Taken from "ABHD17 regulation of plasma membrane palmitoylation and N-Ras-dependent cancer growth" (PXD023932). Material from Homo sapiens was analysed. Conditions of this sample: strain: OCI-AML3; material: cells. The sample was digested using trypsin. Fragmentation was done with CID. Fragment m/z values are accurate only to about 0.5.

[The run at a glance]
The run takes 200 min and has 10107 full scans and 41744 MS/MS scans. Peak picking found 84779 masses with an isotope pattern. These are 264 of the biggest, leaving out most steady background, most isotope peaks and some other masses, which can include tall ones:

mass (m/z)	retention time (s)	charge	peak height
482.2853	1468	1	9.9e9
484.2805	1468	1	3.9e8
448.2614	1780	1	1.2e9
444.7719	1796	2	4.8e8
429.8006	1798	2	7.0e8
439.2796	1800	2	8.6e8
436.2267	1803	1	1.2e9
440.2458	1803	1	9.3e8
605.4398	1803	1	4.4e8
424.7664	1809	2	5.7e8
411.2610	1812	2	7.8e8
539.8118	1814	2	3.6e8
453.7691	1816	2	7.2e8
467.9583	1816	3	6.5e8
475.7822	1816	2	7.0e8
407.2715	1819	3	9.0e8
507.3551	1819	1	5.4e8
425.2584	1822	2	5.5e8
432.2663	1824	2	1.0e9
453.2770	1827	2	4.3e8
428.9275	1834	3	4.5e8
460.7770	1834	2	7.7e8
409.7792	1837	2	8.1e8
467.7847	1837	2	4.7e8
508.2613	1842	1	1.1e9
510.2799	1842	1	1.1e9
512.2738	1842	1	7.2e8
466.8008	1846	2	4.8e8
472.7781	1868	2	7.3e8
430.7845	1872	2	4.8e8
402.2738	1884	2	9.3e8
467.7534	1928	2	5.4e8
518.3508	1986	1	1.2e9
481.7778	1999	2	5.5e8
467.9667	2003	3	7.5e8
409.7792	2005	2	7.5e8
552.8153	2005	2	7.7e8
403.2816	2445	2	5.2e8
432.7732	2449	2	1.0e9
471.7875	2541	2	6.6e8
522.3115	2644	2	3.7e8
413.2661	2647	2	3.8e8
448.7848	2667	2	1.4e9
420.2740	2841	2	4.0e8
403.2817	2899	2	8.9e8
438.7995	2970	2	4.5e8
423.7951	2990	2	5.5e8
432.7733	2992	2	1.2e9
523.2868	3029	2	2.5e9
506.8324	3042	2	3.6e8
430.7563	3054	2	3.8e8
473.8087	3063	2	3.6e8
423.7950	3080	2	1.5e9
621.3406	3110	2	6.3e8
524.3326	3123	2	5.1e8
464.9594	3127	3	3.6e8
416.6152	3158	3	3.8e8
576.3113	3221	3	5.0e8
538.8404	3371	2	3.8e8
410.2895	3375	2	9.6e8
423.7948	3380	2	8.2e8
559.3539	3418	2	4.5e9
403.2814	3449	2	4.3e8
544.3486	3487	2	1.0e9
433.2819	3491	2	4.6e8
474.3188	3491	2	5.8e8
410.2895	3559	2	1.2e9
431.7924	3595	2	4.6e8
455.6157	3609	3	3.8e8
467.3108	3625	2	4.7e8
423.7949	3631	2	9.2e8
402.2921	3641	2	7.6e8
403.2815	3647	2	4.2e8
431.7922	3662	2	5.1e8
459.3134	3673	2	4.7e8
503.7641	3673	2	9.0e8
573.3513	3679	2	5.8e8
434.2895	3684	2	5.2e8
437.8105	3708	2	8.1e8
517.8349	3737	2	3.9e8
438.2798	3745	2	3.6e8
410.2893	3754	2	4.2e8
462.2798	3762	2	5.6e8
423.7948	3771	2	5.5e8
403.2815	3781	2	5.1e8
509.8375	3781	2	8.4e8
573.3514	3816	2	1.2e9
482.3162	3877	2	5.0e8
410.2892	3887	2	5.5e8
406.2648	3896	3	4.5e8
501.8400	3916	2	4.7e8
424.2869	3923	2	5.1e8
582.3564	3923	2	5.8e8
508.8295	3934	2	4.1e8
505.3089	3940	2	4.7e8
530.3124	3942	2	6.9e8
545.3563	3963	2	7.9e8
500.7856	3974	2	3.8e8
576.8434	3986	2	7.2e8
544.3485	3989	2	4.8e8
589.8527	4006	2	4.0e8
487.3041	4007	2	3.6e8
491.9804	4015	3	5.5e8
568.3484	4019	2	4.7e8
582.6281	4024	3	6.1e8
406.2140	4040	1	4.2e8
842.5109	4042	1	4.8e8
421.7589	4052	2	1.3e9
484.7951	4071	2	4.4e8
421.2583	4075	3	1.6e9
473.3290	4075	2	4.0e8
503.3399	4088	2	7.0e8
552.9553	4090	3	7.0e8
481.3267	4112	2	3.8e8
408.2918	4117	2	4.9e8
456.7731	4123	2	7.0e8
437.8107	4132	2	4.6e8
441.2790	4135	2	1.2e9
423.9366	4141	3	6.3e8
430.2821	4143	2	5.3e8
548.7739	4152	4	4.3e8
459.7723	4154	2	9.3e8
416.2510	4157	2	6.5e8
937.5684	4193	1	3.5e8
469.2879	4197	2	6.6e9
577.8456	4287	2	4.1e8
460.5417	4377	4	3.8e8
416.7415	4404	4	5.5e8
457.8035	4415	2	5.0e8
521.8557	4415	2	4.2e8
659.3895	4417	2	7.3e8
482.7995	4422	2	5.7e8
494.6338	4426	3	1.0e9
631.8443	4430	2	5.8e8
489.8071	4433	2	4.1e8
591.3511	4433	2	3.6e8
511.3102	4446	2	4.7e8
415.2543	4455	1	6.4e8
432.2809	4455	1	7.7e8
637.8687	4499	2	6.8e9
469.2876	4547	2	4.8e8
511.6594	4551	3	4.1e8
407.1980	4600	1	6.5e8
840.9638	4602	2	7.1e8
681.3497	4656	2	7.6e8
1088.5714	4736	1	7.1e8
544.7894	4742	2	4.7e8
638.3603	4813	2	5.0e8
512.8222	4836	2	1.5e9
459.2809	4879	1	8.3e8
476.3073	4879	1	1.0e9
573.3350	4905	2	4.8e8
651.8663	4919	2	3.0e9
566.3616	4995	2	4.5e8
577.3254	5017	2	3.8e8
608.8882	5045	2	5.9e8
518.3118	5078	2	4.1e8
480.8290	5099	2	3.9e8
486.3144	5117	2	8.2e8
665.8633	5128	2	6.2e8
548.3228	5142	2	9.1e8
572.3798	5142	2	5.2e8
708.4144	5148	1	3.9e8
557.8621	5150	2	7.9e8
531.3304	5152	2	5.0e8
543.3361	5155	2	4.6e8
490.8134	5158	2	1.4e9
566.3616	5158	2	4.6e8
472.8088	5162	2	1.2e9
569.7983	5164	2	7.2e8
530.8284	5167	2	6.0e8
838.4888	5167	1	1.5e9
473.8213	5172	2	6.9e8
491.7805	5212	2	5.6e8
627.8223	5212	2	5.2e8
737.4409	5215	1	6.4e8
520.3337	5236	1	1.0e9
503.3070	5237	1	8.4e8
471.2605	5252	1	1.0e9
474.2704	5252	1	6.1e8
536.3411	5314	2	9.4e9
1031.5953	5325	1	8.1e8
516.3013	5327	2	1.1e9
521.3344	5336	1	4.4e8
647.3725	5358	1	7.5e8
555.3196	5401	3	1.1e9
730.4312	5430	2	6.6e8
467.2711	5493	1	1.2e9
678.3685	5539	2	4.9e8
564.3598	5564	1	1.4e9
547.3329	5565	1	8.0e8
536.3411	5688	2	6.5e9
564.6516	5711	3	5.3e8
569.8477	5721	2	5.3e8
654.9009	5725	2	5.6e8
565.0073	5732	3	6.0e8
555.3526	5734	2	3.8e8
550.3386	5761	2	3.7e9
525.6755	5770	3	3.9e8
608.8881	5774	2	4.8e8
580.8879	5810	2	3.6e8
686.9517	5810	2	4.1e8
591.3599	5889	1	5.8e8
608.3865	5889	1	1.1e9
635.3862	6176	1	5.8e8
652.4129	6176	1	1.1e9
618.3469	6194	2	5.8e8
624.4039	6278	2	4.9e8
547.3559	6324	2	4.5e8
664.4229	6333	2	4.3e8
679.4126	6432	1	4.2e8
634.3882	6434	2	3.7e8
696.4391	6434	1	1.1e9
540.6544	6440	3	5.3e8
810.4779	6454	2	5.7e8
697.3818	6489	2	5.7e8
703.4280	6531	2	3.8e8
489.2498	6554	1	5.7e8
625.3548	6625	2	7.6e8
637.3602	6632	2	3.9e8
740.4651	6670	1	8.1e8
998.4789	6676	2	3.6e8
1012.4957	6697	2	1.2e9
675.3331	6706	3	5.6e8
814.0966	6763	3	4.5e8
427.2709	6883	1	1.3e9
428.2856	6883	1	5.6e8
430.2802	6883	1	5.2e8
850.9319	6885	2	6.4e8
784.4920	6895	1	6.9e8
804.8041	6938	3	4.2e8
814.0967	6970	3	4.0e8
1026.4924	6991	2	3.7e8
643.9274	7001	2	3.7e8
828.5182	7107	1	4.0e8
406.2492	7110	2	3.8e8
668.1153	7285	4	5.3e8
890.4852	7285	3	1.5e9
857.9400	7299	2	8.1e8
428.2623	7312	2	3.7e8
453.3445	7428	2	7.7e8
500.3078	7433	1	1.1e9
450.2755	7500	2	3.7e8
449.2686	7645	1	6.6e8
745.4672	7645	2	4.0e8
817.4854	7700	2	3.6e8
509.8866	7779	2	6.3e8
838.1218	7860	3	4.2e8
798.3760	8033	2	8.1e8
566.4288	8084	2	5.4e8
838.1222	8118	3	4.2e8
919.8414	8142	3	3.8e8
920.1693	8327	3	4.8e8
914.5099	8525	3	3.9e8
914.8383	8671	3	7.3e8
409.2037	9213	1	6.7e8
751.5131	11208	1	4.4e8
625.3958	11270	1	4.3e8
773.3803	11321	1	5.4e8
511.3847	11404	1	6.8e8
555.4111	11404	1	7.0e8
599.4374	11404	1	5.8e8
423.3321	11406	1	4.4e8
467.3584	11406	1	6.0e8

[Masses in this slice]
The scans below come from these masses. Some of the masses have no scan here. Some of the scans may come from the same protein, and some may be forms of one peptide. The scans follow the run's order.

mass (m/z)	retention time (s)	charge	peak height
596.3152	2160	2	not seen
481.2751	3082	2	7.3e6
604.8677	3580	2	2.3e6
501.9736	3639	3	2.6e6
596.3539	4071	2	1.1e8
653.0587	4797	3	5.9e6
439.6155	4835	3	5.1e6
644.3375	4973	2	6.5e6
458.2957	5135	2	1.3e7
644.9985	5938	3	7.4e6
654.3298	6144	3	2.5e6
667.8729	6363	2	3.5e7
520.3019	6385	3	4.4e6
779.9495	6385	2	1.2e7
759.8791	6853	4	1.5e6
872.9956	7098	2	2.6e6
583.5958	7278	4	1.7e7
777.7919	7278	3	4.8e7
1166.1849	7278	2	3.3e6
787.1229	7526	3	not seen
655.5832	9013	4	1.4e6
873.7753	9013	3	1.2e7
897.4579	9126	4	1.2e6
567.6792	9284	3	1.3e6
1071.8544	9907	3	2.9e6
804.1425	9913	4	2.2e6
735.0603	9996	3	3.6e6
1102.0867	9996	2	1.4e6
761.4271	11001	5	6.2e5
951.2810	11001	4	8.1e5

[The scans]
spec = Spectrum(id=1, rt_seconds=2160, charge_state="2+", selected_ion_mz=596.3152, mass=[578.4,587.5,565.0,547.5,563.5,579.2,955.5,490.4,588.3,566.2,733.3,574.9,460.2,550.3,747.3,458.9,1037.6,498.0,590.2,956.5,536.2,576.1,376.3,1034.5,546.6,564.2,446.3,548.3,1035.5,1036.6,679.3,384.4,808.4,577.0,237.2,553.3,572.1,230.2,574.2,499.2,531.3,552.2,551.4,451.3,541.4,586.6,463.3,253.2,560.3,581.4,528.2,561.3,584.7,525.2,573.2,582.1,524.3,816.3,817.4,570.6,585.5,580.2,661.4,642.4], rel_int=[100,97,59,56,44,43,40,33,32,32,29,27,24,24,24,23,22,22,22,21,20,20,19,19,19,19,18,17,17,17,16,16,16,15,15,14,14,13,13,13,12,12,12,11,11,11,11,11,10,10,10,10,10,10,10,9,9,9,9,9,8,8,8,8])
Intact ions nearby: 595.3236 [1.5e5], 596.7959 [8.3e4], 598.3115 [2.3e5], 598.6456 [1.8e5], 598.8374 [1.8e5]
Best candidate: VHFEESSK[TMT6plex]
Match confidence: very high, 99%
Protein: X-ray repair cross-complementing protein 6 (XRCC6, P12956)
Fragment ions:
b2	237.2
y1	376.3
b3	384.4
y2-17	446.3
y2	463.3
y3	550.3
p-18(2+)	587.5
b5	642.4
y4-18	661.4
y4	679.3
y5	808.4
b7	816.3
y6	955.5
y6 iso1	956.5

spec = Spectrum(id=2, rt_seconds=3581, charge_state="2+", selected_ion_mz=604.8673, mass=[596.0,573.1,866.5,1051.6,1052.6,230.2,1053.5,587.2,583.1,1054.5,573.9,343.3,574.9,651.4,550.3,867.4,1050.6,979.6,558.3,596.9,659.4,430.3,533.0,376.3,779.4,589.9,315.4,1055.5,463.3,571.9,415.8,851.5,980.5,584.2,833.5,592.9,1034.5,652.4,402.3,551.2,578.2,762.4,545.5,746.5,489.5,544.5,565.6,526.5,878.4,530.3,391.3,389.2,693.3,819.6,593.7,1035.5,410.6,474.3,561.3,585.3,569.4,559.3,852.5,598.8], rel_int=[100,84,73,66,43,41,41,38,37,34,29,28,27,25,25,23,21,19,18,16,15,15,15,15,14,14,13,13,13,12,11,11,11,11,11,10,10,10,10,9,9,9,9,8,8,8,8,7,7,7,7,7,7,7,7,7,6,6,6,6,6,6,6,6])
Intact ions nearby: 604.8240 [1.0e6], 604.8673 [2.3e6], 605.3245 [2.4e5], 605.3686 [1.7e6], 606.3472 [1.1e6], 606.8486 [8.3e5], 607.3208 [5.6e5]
Best candidate: [TMT6plex]-LSQTSSK[TMT6plex]
Match confidence: very high, 99%
Protein: Phosphatidylinositol 3-kinase regulatory subunit alpha (PIK3R1, P27986) (or a close relative)
Fragment ions:
a1	315.4
b1	343.3
y1	376.3
a2	402.3
b2	430.3
y2	463.3
a3	530.3
y3	550.3
y3 iso1	551.2
b3	558.3
b3 iso1	559.3
p-18(2+)	596.0
y4	651.4
y4 iso1	652.4
b4	659.4
b5	746.5
y5-17	762.4
y5	779.4
b6	833.5
y6	866.5
y6 iso1	867.4

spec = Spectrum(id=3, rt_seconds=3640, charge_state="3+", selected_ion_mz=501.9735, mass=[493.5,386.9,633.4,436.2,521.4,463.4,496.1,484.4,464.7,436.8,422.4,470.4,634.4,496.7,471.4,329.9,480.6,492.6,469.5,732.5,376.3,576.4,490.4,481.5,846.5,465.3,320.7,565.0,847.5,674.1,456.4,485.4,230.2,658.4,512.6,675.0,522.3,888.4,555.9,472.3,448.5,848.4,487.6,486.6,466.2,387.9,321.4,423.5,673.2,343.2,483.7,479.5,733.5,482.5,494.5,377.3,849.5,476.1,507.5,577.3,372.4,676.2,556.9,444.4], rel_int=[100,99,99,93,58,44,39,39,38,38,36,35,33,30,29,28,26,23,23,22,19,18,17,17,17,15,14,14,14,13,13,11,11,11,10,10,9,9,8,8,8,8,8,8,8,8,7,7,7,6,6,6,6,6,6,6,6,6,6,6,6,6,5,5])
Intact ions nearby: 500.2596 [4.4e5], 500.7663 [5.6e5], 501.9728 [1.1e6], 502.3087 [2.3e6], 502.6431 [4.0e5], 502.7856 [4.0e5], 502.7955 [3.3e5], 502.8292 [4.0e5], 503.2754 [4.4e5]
Best candidate: [TMT6plex]-KYHNVGLSK[TMT6plex]
Match confidence: moderate, 65%
Alternatives: K[TMT6plex]YHNVGLSK[TMT6plex], very low, 25%
Protein: Heterogeneous nuclear ribonucleoprotein D0 (HNRNPD, Q14103)
Fragment ions (top candidate):
b3(2+)	329.9
y1	376.3
y1 iso1	377.3
b4(2+)	386.9
b5(2+)	436.2
y2	463.4
b6(2+)	464.7
y7(2+)	492.6
a2	493.5
p-18(3+)	496.1
b7(2+)	521.4
b8-18(2+)	555.9
b8(2+) or y8-18(2+)	565.0
y3	576.4
y3 iso1	577.3
y4	633.4
y4 iso1	634.4
b3	658.4
y5	732.5
y5 iso1	733.5
y6	846.5

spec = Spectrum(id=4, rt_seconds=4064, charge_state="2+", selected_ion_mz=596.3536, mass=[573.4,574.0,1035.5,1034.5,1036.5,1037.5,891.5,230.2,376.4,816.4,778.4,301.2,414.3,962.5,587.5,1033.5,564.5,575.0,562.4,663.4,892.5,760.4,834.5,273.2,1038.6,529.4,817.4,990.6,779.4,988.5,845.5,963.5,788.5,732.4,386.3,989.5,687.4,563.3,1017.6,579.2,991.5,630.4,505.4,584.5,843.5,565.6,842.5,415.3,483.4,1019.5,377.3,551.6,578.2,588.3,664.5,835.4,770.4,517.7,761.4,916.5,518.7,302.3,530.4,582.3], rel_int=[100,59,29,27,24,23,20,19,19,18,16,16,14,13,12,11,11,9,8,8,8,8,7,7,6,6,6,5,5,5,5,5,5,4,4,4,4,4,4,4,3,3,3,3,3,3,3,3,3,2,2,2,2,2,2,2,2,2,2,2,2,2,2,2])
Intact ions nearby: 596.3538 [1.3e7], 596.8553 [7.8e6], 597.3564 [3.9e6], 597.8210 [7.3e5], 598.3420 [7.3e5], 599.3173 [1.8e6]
Best candidate: [TMT6plex]-ALS[Formyl]TGEK[TMT6plex]
Match confidence: high, 90%
Protein: Peptidyl-prolyl cis-trans isomerase A (PPIA, P62937) (or a close relative)
Fragment ions:
a1	273.2
b1	301.2
y1	376.4
y1 iso1	377.3
a2	386.3
b2	414.3
b2 iso1	415.3
y2	505.4
b3	529.4
b3 iso1	530.4
y3	562.4
y3 iso1	563.3
p-18(2+)	587.5
b4	630.4
y4	663.4
y4 iso1	664.5
b5	687.4
y5-18	760.4
y5	778.4
y5 iso1	779.4
a6	788.5
b6	816.4
b6 iso1	817.4
y6	891.5
y6 iso1	892.5

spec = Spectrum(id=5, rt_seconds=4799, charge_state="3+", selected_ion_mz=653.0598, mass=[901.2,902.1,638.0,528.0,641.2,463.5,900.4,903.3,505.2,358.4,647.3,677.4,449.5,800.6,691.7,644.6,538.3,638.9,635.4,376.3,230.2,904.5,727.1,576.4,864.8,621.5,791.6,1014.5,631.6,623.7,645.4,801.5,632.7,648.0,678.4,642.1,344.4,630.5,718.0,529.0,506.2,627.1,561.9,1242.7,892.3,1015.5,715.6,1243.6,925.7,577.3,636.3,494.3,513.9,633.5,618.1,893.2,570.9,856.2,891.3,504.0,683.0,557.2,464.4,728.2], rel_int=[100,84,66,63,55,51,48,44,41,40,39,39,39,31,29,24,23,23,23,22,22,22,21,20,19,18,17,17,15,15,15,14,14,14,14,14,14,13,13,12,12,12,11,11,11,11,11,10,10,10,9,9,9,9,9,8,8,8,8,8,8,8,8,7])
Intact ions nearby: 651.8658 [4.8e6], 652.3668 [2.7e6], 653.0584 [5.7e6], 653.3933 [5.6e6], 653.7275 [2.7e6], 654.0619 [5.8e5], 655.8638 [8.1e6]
Best candidate: [TMT6plex]-QK[TMT6plex]PIT[Formyl]PETAEK[TMT6plex]
Match confidence: high, 90%
Protein: Cell division control protein 42 homolog (CDC42, P60953)
Fragment ions:
b2(2+) or b1	358.4
y1	376.3
b4(2+)	463.5
y2	505.2
y2 iso1	506.2
b5(2+)	528.0
y3	576.4
y3 iso1	577.3
b7(2+)	641.2
p-18(3+)	647.3
y4	677.4
y4 iso1	678.4
b8(2+)	691.7
b2	715.6
b9-18(2+)	718.0
b9(2+)	727.1
b10(2+) or y10-18(2+)	791.6
y10(2+)	800.6
b4	925.7
y9	1242.7
y9 iso1	1243.6

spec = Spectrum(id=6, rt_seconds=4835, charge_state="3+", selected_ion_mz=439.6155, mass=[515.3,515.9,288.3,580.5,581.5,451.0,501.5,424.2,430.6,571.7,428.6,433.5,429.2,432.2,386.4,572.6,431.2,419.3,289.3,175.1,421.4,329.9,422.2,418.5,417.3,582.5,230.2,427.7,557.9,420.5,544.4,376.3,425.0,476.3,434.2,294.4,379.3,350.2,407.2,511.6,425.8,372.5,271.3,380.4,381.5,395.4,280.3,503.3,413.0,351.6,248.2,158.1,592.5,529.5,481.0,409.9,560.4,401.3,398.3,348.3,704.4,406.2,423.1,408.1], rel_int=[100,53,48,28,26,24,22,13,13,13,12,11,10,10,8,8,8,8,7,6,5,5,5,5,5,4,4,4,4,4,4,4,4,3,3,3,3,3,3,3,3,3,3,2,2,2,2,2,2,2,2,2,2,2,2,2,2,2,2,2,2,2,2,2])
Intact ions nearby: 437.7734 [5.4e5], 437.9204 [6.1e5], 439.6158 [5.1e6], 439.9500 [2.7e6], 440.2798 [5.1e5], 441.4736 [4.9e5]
Best candidate: [TMT6plex]-K[TMT6plex]ALEELR
Match confidence: high, 95%
Protein: Nuclear envelope integral membrane protein 1 (NEMP1, O14524) (or a close relative)
Fragment ions:
y1	175.1
y2	288.3
b3(2+)	386.4
y3	417.3
b4(2+)	451.0
b5(2+)	515.3
b6(2+)	571.7

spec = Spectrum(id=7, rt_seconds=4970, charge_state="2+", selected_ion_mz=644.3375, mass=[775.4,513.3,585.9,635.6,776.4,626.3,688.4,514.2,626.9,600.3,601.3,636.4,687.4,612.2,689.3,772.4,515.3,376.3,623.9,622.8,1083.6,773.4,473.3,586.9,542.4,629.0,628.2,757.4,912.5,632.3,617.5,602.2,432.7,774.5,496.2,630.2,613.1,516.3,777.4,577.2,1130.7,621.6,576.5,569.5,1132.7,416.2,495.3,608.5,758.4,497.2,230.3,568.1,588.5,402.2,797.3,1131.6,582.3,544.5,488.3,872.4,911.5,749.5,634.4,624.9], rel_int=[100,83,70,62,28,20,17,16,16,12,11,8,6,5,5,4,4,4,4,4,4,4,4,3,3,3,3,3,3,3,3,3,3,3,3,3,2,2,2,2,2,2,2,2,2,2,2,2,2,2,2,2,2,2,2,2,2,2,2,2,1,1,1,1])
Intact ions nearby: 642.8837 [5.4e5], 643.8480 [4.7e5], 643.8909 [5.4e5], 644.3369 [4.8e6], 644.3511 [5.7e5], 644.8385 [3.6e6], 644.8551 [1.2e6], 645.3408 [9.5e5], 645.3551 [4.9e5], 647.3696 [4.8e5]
Best candidate: [TMT6plex]-EEISSPPNSV
Match confidence: high, 95%
Protein: Membrane-spanning 4-domains subfamily A member 3 (MS4A3, Q96HJ5)
Fragment ions:
y4	416.2
y5-17	496.2
y5	513.3
y5 iso1	514.2
y6	600.3
b3	601.3
b3 iso1	602.2
p-18(2+)	635.6
y7	687.4
b4	688.4
b4 iso1	689.3
b5-18	757.4
b5-18 iso1	758.4
b5	775.4
b5 iso1	776.4
b6	872.4
y9-17	912.5
b8	1083.6

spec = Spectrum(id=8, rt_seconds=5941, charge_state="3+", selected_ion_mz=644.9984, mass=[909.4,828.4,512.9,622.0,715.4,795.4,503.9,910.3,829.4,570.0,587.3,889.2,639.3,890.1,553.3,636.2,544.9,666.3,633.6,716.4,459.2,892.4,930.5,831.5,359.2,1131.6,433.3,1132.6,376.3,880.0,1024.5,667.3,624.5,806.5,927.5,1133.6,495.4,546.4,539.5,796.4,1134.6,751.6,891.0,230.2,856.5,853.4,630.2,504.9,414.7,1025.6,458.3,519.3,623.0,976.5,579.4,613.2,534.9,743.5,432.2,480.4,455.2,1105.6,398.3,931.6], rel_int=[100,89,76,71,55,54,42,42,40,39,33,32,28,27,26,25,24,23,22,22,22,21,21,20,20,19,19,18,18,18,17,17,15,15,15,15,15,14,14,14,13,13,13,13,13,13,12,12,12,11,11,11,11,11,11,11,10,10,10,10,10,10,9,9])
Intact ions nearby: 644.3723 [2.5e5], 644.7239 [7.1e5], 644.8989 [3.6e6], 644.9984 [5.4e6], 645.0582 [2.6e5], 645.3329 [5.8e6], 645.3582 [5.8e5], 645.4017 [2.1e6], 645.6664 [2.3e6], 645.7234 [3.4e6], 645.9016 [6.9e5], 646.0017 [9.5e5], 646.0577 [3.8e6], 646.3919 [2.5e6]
Best candidate: [TMT6plex]-SDSFENPVLQQHFR
Match confidence: very high, 99%
Protein: X-ray repair cross-complementing protein 6 (XRCC6, P12956)
Fragment ions:
y3(2+)	230.2
y6(2+)	414.7
b2	432.2
y3	459.2
b7(2+)	503.9
y8(2+)	512.9
b3	519.3
b8(2+)	553.3
y9(2+)	570.0
y4	587.3
p-18(3+)	639.3
b4	666.3
y5	715.4
y5 iso1	716.4
y12(2+)	751.6
b5	795.4
b5 iso1	796.4
b12(2+)	806.5
y6	828.4
y6 iso1	829.4
b13(2+)	880.0
b6-17	892.4
b6	909.4
b6 iso1	910.3
y7	927.5
y8	1024.5
y8 iso1	1025.6
b8	1105.6

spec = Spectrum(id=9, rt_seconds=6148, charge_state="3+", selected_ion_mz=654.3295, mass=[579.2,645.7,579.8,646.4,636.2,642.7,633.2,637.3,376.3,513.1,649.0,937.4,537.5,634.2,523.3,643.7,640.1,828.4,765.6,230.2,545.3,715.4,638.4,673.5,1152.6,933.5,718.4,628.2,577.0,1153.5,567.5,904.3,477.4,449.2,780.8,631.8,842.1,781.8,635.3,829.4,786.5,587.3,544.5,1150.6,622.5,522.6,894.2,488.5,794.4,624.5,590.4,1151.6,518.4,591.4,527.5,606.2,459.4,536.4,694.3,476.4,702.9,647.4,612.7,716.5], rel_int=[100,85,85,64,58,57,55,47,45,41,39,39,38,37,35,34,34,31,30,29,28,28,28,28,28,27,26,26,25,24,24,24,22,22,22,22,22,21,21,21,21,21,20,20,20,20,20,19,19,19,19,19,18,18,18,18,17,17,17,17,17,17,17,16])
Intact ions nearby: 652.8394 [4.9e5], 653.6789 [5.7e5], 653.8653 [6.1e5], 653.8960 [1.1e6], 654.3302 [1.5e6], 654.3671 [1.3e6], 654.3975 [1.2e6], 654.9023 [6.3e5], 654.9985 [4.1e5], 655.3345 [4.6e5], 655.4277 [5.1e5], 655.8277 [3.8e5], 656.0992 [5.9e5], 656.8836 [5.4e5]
Best candidate: [TMT6plex]-SDS[Formyl]FENPVLQQHFR
Match confidence: very low, 30%
Alternatives: [TMT6plex]-S[Formyl]DSFENPVLQQHFR, very low, 10%
Protein: X-ray repair cross-complementing protein 6 (XRCC6, P12956), if the peptide is right
Fragment ions (top candidate):
y3(2+)	230.2
y3	459.4
y8(2+)	513.1
b8(2+)	567.5
y4	587.3
b4	694.3
y5	715.4
y5 iso1	716.5
y12(2+)	765.6
y6	828.4
y6 iso1	829.4
b13(2+)	894.2
b6	937.4

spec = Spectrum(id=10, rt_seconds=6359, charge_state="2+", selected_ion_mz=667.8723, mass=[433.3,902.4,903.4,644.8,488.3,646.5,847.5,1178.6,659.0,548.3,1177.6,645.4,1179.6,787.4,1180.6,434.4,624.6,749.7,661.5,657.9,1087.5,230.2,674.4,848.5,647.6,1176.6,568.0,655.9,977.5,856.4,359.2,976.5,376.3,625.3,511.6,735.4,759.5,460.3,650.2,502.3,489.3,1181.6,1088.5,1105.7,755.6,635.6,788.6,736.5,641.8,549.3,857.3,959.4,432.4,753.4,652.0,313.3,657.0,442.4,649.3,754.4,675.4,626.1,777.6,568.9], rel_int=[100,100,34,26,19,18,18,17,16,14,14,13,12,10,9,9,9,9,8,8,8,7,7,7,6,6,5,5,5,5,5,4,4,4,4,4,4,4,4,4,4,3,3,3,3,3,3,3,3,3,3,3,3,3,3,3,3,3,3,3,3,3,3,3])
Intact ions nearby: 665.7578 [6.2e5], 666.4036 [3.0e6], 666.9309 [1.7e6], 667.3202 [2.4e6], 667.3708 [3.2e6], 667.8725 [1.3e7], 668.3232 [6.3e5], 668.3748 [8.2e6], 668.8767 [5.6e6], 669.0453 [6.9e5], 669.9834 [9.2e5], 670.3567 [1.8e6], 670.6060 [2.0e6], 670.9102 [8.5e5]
Best candidate: [TMT6plex]-T[Formyl]EWLDGK[TMT6plex]
Match confidence: high, 90%
Protein: Peptidyl-prolyl cis-trans isomerase A (PPIA, P62937) (or a close relative)
Fragment ions:
y1	376.3
y2	433.3
y2 iso1	434.4
a2	460.3
b2	488.3
b2 iso1	489.3
y3	548.3
y3 iso1	549.3
a3	646.5
p-18(2+)	659.0
y4	661.5
b3	674.4
b3 iso1	675.4
b4	787.4
b4 iso1	788.6
y5	847.5
y5 iso1	848.5
b5	902.4
b5 iso1	903.4
b6	959.4
y6	976.5

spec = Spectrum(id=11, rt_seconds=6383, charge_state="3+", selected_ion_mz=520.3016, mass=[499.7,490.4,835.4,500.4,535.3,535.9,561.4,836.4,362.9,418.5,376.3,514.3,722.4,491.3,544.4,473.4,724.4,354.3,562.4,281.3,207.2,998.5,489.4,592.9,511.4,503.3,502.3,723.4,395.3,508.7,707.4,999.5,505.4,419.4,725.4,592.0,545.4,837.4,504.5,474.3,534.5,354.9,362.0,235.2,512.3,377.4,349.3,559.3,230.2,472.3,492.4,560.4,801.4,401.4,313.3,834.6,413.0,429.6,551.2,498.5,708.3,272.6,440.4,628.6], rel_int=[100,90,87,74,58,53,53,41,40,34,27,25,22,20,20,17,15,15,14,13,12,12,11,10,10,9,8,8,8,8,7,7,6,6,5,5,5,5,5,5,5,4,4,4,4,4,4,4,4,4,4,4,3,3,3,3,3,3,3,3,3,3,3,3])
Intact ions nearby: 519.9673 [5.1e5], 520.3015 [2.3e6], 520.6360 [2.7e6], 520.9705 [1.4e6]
Best candidate: [TMT6plex]-VTEYLYANK[TMT6plex]
Match confidence: very high, 99%
Protein: NAD-dependent malic enzyme, mitochondrial (ME2, P23368)
Fragment ions:
y3(2+)	281.3
y4(2+)	362.9
y1	376.3
y1 iso1	377.4
b5(2+)	418.5
y2-18	472.3
y2-17	473.4
y2-17 iso1	474.3
y2	490.4
y2 iso1	491.3
b6(2+)	499.7
p-18(3+)	514.3
b7(2+)	535.3
y3-17	544.4
y3-17 iso1	545.4
b3	559.3
y3	561.4
y3 iso1	562.4
y4-17	707.4
y4-17 iso1	708.3
b4	722.4
b4 iso1	723.4
y4	724.4
y4 iso1	725.4
b5	835.4
b5 iso1	836.4
b6	998.5
b6 iso1	999.5

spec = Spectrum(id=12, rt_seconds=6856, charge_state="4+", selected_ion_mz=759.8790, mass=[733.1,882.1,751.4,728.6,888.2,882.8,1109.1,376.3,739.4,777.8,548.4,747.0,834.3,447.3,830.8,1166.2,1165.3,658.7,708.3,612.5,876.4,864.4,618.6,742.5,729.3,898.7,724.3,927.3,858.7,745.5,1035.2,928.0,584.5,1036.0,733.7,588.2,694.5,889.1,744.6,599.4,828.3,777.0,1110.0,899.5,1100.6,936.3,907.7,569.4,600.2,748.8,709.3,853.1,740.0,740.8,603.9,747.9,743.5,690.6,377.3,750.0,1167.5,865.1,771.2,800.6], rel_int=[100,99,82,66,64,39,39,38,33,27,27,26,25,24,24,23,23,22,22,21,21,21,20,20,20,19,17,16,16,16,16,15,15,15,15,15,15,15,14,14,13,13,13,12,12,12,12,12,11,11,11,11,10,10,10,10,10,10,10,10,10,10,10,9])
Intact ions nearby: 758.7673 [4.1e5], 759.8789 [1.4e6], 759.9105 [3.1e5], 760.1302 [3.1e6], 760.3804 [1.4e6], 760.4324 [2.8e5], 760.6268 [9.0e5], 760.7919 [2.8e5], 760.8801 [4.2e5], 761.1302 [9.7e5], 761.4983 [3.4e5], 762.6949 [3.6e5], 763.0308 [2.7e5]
Best candidate: HTGPGILSM[Oxidation]ANAGPNTNGSQFFIC[Carbamidomethyl]TAK[TMT6plex]
Match confidence: high, 85%
Protein: Peptidyl-prolyl cis-trans isomerase A (PPIA, P62937)
Fragment ions:
y1	376.3
y1 iso1	377.3
y2	447.3
y3	548.4
b13(2+)	612.5
y4	708.3
y4 iso1	709.3
y11(2+)	751.4
y14(2+)	907.7
y15(2+)	936.3
b21(2+)	1035.2
b23(2+)	1165.3

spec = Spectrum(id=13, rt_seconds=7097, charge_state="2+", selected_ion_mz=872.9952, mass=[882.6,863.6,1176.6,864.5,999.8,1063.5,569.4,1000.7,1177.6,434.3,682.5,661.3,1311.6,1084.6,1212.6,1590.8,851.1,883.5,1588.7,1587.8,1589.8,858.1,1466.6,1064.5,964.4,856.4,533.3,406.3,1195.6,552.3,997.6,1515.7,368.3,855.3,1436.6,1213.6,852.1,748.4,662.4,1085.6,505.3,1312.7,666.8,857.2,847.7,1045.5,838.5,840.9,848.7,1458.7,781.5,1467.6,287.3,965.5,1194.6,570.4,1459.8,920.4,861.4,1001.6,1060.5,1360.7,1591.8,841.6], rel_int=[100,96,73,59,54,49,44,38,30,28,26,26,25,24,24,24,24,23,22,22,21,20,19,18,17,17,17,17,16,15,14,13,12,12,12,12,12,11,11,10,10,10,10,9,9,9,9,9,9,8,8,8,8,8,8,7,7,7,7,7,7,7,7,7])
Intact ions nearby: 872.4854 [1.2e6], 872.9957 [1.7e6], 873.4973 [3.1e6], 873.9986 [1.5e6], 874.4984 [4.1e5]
Best candidate: [TMT6plex]-GFVQSDTVLPSPIR
Match confidence: very high, 99%
Protein: Palmitoyltransferase ZDHHC18 (ZDHHC18, Q9NUE0)
Fragment ions:
b1	287.3
y3-17	368.3
a2	406.3
b2	434.3
a3	505.3
b3	533.3
y5-17	552.3
y5	569.4
y5 iso1	570.4
b4	661.3
b4 iso1	662.4
y6	682.5
b5	748.4
y7	781.5
b6	863.6
y8	882.6
y8 iso1	883.5
b7	964.4
b7 iso1	965.5
y9	997.6
b8-18	1045.5
b8	1063.5
b8 iso1	1064.5
y10	1084.6
y10 iso1	1085.6
b9	1176.6
b9 iso1	1177.6
y11-18	1194.6
y11-17	1195.6
y11	1212.6
y11 iso1	1213.6
y12	1311.6
y12 iso1	1312.7
b11	1360.7
y13	1458.7
y13 iso1	1459.8

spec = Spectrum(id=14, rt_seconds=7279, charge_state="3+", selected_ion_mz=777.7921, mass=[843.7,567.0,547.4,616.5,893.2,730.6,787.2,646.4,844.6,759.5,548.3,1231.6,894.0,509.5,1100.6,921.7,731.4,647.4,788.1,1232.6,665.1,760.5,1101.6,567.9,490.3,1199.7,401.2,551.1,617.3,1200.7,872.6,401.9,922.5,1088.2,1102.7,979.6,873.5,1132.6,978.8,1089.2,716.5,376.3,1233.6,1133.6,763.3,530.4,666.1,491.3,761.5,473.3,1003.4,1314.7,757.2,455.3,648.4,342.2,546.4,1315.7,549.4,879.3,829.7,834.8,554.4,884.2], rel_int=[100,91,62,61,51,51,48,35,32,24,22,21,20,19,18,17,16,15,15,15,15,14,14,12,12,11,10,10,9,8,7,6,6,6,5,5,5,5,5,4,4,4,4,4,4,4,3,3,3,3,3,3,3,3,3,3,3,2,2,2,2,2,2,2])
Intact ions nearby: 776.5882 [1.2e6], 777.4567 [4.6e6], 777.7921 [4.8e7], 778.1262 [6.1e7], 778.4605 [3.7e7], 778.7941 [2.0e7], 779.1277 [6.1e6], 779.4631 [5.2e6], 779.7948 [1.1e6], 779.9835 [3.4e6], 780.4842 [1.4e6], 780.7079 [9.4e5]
Best candidate: [TMT6plex]-VK[TMT6plex]DTDDVPMILVGNK[TMT6plex]
Match confidence: very high, 99%
Protein: Ras-related protein Rap-1b (RAP1B, P61224) (or a close relative)
Fragment ions:
y1	376.3
b3(2+)	401.2
y2-17	473.3
y2	490.3
y2 iso1	491.3
b5(2+)	509.5
y3	547.4
y3 iso1	548.3
y8(2+)	551.1
b6(2+)	567.0
b7(2+)	616.5
y4	646.4
y4 iso1	647.4
b8(2+)	665.1
b9(2+)	730.6
y5	759.5
y5 iso1	760.5
b10(2+)	787.2
b11(2+)	843.7
y6	872.6
y6 iso1	873.5
b12(2+)	893.2
b13(2+)	921.7
y8	1100.6
y8 iso1	1101.6
b6	1132.6
b6 iso1	1133.6
y9	1199.7
y9 iso1	1200.7
b7	1231.6
b7 iso1	1232.6
y10	1314.7
y10 iso1	1315.7

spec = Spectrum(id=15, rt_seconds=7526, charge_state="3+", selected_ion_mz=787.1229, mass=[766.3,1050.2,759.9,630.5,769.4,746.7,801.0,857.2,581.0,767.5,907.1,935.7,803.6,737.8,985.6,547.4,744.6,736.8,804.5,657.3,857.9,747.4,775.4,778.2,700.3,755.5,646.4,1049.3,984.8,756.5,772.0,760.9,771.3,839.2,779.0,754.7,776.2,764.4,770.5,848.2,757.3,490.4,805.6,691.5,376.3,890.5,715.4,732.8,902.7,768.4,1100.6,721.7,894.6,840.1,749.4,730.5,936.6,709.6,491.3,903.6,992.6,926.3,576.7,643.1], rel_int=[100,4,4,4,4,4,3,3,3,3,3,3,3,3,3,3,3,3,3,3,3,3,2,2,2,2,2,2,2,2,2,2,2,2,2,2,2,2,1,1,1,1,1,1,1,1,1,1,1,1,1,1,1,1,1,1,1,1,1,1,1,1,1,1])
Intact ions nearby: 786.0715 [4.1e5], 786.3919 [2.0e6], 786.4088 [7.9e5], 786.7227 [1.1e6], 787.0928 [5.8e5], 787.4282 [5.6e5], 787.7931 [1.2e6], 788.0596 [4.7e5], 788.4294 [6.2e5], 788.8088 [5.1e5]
Best candidate: [TMT6plex]-VK[TMT6plex]DT[Formyl]DDVPMILVGNK[TMT6plex]
Match confidence: very low, 35%
Protein: Ras-related protein Rap-1b (RAP1B, P61224) (or a close relative), if the peptide is right
Fragment ions:
y3	547.4
b6(2+)	581.0
b7(2+)	630.5
y4	646.4
b9(2+)	744.6
b10(2+)	801.0
b12(2+)	907.1
b13(2+)	935.7

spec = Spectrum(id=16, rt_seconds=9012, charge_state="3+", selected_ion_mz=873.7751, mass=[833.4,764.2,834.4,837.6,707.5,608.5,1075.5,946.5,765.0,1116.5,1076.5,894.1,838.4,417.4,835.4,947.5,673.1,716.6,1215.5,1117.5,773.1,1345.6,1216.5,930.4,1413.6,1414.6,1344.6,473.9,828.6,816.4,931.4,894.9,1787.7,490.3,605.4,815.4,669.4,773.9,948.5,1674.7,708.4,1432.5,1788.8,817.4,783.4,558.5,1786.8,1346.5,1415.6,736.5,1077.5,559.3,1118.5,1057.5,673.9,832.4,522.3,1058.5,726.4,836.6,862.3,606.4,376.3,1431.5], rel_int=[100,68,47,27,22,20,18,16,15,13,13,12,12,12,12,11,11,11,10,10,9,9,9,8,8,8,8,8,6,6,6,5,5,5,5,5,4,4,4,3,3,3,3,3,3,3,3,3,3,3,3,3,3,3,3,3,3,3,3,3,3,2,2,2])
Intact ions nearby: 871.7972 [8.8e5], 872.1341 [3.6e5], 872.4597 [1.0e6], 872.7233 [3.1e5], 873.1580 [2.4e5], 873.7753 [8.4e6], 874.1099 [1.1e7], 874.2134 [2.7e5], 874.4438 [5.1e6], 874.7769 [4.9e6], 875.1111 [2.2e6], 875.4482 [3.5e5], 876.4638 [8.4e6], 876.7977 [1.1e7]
Best candidate: [TMT6plex]-EYFGGFGEVESIELPMDNK[TMT6plex]
Match confidence: very high, 99%
Protein: Heterogeneous nuclear ribonucleoprotein D0 (HNRNPD, Q14103)
Fragment ions:
y1	376.3
y5(2+)	417.4
y6(2+)	473.9
y2	490.3
b2	522.3
y3	605.4
y3 iso1	606.4
b9(2+)	608.5
b3	669.4
b10(2+)	673.1
b11-18(2+)	707.5
b11(2+)	716.6
b4	726.4
y4	736.5
b12-18(2+)	764.2
b12(2+)	773.1
b5	783.4
y5-18	815.4
y5-17	816.4
y5-17 iso1	817.4
y5	833.4
y5 iso1	834.4
b13(2+)	837.6
b14(2+)	894.1
b6	930.4
b6 iso1	931.4
y6	946.5
y7-18	1057.5
y7	1075.5
y7 iso1	1076.5
b8	1116.5
b8 iso1	1117.5
b9	1215.5
b9 iso1	1216.5
b10	1344.6
b11-18	1413.6
b11-18 iso1	1414.6
b11	1431.5
b14	1786.8

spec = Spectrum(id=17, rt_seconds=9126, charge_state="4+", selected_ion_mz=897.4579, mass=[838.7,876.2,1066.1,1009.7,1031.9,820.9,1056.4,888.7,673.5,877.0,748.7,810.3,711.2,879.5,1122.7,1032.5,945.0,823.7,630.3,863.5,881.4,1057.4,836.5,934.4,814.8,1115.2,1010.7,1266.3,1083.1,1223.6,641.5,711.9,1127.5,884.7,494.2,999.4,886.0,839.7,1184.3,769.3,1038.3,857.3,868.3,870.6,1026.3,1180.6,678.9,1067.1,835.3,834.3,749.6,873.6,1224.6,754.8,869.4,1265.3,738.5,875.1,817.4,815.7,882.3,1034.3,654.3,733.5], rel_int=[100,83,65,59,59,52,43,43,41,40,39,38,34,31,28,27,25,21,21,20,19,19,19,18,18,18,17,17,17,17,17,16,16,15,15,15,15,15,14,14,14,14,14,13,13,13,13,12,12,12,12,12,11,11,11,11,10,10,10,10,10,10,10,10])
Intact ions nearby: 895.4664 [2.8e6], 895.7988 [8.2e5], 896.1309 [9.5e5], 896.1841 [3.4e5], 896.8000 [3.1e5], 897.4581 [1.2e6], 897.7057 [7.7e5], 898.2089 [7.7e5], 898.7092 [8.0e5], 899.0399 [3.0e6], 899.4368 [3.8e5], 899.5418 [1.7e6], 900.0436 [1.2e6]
Best candidate: [TMT6plex]-K[TMT6plex]QVEVDAQQC[Carbamidomethyl]MLEILDTAGTEQFTAM[Oxidation]R
Match confidence: very high, 99%
Protein: Ras-related protein Rap-1b (RAP1B, P61224)
Fragment ions:
y4	494.2
y5	641.5
b8(2+)	678.9
y6	769.3
y7-17	881.4
y7-17 iso1	882.3
b11(2+)	888.7
b12(2+)	945.0
y8	999.4
b13(2+)	1009.7
y9	1056.4
y9 iso1	1057.4
b14(2+)	1066.1
b15(2+)	1122.7
y10	1127.5
b18(2+)	1266.3

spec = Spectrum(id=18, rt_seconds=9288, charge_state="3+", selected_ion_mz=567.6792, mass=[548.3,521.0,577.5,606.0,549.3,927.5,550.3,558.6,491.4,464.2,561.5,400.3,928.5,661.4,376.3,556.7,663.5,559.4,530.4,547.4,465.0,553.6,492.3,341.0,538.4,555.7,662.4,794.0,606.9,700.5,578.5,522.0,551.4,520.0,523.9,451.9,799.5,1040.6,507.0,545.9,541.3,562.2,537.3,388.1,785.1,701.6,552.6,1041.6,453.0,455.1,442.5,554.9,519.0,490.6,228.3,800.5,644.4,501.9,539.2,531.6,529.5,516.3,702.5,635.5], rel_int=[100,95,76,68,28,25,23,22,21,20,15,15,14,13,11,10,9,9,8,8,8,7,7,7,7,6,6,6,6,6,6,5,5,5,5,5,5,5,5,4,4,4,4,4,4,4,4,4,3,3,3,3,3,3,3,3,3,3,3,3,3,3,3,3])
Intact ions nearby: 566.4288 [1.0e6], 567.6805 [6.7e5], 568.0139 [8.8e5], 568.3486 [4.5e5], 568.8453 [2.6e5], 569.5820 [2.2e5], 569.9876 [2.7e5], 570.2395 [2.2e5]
Best candidate: [TMT6plex]-LEEVVQILGDK[TMT6plex]
Match confidence: very high, 99%
Protein: Inosine triphosphate pyrophosphatase (ITPA, Q9BY32)
Fragment ions:
y1	376.3
b5(2+)	400.3
y6(2+)	451.9
b6(2+)	464.2
y2	491.4
b7(2+)	521.0
y3	548.3
y3 iso1	549.3
b8(2+)	577.5
b9(2+)	606.0
y4-17	644.4
y4	661.4
y4 iso1	662.4
b10(2+)	663.5
b4	700.5
b5	799.5
b5 iso1	800.5
b6	927.5
b6 iso1	928.5
b7	1040.6
b7 iso1	1041.6

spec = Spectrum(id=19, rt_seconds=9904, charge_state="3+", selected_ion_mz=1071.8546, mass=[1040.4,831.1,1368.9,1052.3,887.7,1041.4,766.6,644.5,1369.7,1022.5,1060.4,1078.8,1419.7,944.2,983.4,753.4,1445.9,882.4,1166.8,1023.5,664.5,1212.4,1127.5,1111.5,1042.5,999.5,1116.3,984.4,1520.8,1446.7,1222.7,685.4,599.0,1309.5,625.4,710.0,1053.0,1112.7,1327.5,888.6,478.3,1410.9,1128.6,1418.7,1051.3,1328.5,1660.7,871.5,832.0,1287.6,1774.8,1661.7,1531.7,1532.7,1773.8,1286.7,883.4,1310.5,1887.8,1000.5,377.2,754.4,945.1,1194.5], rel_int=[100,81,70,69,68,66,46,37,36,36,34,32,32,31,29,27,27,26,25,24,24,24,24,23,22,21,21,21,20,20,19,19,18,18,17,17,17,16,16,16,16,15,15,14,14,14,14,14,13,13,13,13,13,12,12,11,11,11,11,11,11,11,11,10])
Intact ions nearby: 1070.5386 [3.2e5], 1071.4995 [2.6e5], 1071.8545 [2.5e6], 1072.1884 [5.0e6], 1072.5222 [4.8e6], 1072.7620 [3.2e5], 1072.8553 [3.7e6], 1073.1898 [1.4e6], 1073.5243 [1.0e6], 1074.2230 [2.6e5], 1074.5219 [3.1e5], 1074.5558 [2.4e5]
Best candidate: [TMT6plex]-QVEVDAQQC[Carbamidomethyl]MLEILDTAGTEQFTAMR
Match confidence: very high, 99%
Protein: Ras-related protein Rap-1b (RAP1B, P61224) (or a close relative)
Fragment ions:
y3	377.2
y4	478.3
y5	625.4
b9(2+)	644.5
y12(2+)	664.5
b4	685.4
b10(2+)	710.0
y6	753.4
y6 iso1	754.4
b11(2+)	766.6
b12(2+)	831.1
b6	871.5
y7	882.4
y7 iso1	883.4
b13(2+)	887.7
b14(2+)	944.2
y8	983.4
y8 iso1	984.4
b7	999.5
b7 iso1	1000.5
y9-18	1022.5
y9	1040.4
y9 iso1	1041.4
b16(2+)	1052.3
b17-18(2+)	1078.8
y10	1111.5
b18(2+)	1116.3
b8	1127.5
b8 iso1	1128.6
b19(2+)	1166.8
y11-18	1194.5
b9	1287.6
y12-18	1309.5
y12-18 iso1	1310.5
y12	1327.5
y12 iso1	1328.5
b22(2+)	1368.9
b10	1418.7
b24-18(2+)	1445.9
b11	1531.7
b11 iso1	1532.7
b12	1660.7
b12 iso1	1661.7
b13	1773.8
b13 iso1	1774.8

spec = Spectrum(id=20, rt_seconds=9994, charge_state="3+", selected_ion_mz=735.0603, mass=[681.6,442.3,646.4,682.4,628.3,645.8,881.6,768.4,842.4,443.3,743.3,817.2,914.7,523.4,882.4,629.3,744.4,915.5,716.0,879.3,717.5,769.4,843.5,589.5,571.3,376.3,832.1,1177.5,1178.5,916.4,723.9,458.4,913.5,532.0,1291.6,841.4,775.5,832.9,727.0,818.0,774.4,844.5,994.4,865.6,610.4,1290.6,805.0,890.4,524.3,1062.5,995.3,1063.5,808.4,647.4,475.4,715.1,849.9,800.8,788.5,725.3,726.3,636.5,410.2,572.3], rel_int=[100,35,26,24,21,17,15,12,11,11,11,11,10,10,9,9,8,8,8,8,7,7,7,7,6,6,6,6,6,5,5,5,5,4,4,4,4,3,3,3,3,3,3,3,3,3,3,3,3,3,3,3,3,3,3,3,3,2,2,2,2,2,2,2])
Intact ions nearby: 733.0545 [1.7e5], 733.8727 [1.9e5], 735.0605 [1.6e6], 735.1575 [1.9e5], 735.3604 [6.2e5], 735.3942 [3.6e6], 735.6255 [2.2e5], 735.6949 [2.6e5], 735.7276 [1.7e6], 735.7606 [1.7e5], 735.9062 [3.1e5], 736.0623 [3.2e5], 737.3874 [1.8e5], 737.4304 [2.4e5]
Best candidate: [TMT6plex]-VNPT[Formyl]VFFDIAVDGEPLGR
Match confidence: high, 85%
Protein: Peptidyl-prolyl cis-trans isomerase A (PPIA, P62937)
Fragment ions:
y4	442.3
b3-17	523.4
b3-17 iso1	524.3
y6-18	610.4
y6	628.3
y6 iso1	629.3
b9(2+)	645.8
b10(2+)	681.6
y7-18	725.3
y7	743.3
b5	768.4
b5 iso1	769.4
b12(2+)	788.5
b13(2+)	817.2
y8	842.4
y8 iso1	843.5
b14(2+)	881.6
y9	913.5
b7	1062.5
b8	1177.5

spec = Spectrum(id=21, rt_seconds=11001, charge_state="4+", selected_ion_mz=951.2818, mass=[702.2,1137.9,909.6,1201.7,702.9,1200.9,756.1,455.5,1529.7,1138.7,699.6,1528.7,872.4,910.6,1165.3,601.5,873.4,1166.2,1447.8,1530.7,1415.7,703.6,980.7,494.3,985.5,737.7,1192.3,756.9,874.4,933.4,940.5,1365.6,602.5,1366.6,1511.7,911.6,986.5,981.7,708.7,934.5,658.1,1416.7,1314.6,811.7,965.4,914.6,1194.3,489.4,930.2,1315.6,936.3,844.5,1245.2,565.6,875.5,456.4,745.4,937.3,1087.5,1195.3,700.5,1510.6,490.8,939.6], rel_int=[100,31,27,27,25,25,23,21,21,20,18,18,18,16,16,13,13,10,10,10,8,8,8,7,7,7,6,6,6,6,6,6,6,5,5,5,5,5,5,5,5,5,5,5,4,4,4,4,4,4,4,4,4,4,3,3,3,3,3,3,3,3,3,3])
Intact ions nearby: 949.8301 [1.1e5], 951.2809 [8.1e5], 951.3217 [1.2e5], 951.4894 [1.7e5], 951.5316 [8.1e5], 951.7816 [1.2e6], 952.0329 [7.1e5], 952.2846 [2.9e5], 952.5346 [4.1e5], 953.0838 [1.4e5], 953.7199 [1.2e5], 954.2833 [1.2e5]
Best candidate: [TMT6plex]-TEADVEQQALTLPDLAEQFAPPDIAPPLLIK[TMT6plex]
Match confidence: high, 90%
Protein: Phosphatidylinositol 3-kinase regulatory subunit alpha (PIK3R1, P27986)
Fragment ions:
y6(2+)	455.5
y2	489.4
b9(2+)	601.5
y11(2+)	702.2
b5	745.4
y6	909.6
y6 iso1	910.6
y15(2+)	939.6
y7	980.7
y7 iso1	981.7
b7-17	985.5
b7-17 iso1	986.5
y19(2+)	1137.9
b19(2+)	1165.3
y20(2+)	1194.3
b20(2+)	1200.9
b9	1201.7
b10	1314.6
b10 iso1	1315.6
b11	1415.7
b11 iso1	1416.7
b12-17	1511.7
b12	1528.7
y26(2+)	1529.7

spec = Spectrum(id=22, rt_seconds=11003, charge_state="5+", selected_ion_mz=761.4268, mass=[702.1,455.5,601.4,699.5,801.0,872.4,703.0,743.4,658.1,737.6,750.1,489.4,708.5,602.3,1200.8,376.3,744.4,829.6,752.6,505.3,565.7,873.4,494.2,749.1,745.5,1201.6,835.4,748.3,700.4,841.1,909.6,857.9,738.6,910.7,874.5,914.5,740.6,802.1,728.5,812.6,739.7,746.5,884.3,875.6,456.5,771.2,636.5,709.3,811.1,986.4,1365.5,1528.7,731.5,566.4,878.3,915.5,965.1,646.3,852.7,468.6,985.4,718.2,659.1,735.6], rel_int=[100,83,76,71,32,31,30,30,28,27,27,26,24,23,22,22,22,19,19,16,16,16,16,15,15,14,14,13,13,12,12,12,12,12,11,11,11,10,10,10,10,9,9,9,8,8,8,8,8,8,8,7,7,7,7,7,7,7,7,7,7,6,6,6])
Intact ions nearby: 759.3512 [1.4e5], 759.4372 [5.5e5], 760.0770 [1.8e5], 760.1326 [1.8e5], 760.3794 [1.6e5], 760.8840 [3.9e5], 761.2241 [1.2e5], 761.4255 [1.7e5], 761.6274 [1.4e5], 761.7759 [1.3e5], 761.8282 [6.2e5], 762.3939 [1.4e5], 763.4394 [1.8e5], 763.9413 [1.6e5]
Best candidate: [TMT6plex]-TEADVEQQALTLPDLAEQFAPPDIAPPLLIK[TMT6plex] as its M+1 isotope
Match confidence: high, 90%
Protein: Phosphatidylinositol 3-kinase regulatory subunit alpha (PIK3R1, P27986)
Fragment ions:
y1	376.3
y6(2+)	455.5
y2	489.4
b9(2+)	601.4
b4	646.3
b10(2+)	658.1
y11(2+)	702.1
y12(2+)	737.6
y13(2+)	811.1
y5	812.6
y6	909.6
b7-17	985.4
b20(2+)	1200.8
b12	1528.7

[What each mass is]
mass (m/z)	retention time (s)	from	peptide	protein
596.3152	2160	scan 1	VHFEESSK[TMT6plex]	XRCC6
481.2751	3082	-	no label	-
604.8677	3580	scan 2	[TMT6plex]-LSQTSSK[TMT6plex]	PIK3R1 (or a close relative)
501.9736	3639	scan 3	[TMT6plex]-KYHNVGLSK[TMT6plex] (site uncertain)	HNRNPD
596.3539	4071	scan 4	[TMT6plex]-ALS[Formyl]TGEK[TMT6plex]	PPIA (or a close relative)
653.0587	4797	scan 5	[TMT6plex]-QK[TMT6plex]PIT[Formyl]PETAEK[TMT6plex]	CDC42
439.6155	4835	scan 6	[TMT6plex]-K[TMT6plex]ALEELR	NEMP1 (or a close relative)
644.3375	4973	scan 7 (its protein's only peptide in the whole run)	[TMT6plex]-EEISSPPNSV	MS4A3 (rests on one peptide)
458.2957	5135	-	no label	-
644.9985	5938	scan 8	[TMT6plex]-SDSFENPVLQQHFR	XRCC6
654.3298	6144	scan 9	[TMT6plex]-SDS[Formyl]FENPVLQQHFR (only a guess)	XRCC6, if the peptide is right
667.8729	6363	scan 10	[TMT6plex]-T[Formyl]EWLDGK[TMT6plex]	PPIA (or a close relative)
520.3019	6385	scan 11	[TMT6plex]-VTEYLYANK[TMT6plex]	ME2
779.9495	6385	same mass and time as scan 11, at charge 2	[TMT6plex]-VTEYLYANK[TMT6plex]	ME2
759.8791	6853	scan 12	HTGPGILSM[Oxidation]ANAGPNTNGSQFFIC[Carbamidomethyl]TAK[TMT6plex]	PPIA
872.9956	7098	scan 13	[TMT6plex]-GFVQSDTVLPSPIR	ZDHHC18
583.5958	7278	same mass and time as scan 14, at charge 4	[TMT6plex]-VK[TMT6plex]DTDDVPMILVGNK[TMT6plex]	RAP1B (or a close relative)
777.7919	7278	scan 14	[TMT6plex]-VK[TMT6plex]DTDDVPMILVGNK[TMT6plex]	RAP1B (or a close relative)
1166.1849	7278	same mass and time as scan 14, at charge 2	[TMT6plex]-VK[TMT6plex]DTDDVPMILVGNK[TMT6plex]	RAP1B (or a close relative)
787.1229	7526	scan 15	[TMT6plex]-VK[TMT6plex]DT[Formyl]DDVPMILVGNK[TMT6plex] (only a guess)	RAP1B (or a close relative), if the peptide is right
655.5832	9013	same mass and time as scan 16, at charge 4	[TMT6plex]-EYFGGFGEVESIELPMDNK[TMT6plex]	HNRNPD
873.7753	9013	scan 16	[TMT6plex]-EYFGGFGEVESIELPMDNK[TMT6plex]	HNRNPD
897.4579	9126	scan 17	[TMT6plex]-K[TMT6plex]QVEVDAQQC[Carbamidomethyl]MLEILDTAGTEQFTAM[Oxidation]R	RAP1B
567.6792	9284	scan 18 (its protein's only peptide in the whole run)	[TMT6plex]-LEEVVQILGDK[TMT6plex]	ITPA (rests on one peptide)
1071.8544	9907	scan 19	[TMT6plex]-QVEVDAQQC[Carbamidomethyl]MLEILDTAGTEQFTAMR	RAP1B (or a close relative)
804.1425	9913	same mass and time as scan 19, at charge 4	[TMT6plex]-QVEVDAQQC[Carbamidomethyl]MLEILDTAGTEQFTAMR	RAP1B (or a close relative)
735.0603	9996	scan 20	[TMT6plex]-VNPT[Formyl]VFFDIAVDGEPLGR	PPIA
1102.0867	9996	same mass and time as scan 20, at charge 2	[TMT6plex]-VNPT[Formyl]VFFDIAVDGEPLGR	PPIA
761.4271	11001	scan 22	[TMT6plex]-TEADVEQQALTLPDLAEQFAPPDIAPPLLIK[TMT6plex] as its M+1 isotope	PIK3R1
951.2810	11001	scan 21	[TMT6plex]-TEADVEQQALTLPDLAEQFAPPDIAPPLLIK[TMT6plex]	PIK3R1

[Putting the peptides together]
- Scans 1 and 8: 2 peptides of X-ray repair cross-complementing protein 6 (XRCC6, P12956). These scans cover residues 231-238 and 475-488 of its 609 residues. Scan 9 may belong here too.
- Scans 2, 21 and 22: 2 peptides of Phosphatidylinositol 3-kinase regulatory subunit alpha (PIK3R1, P27986). These scans cover residues 104-134 and 250-256 of its 724 residues. 1 of the peptides could also come from a close relative.
- Scans 3 and 16: 2 peptides of Heterogeneous nuclear ribonucleoprotein D0 (HNRNPD, Q14103). These scans cover residues 200-218 and 243-251 of its 355 residues.
- Scans 4, 10, 12 and 20: 4 peptides of Peptidyl-prolyl cis-trans isomerase A (PPIA, P62937). These scans cover residues 2-19, 38-44 and 92-125 of its 165 residues. 2 of the peptides could also come from a close relative.
- Scans 14, 17 and 19: 3 peptides of Ras-related protein Rap-1b (RAP1B, P61224). These scans cover residues 42-68 and 103-117 of its 184 residues. 2 of the peptides could also come from a close relative. Scan 15 may belong here too.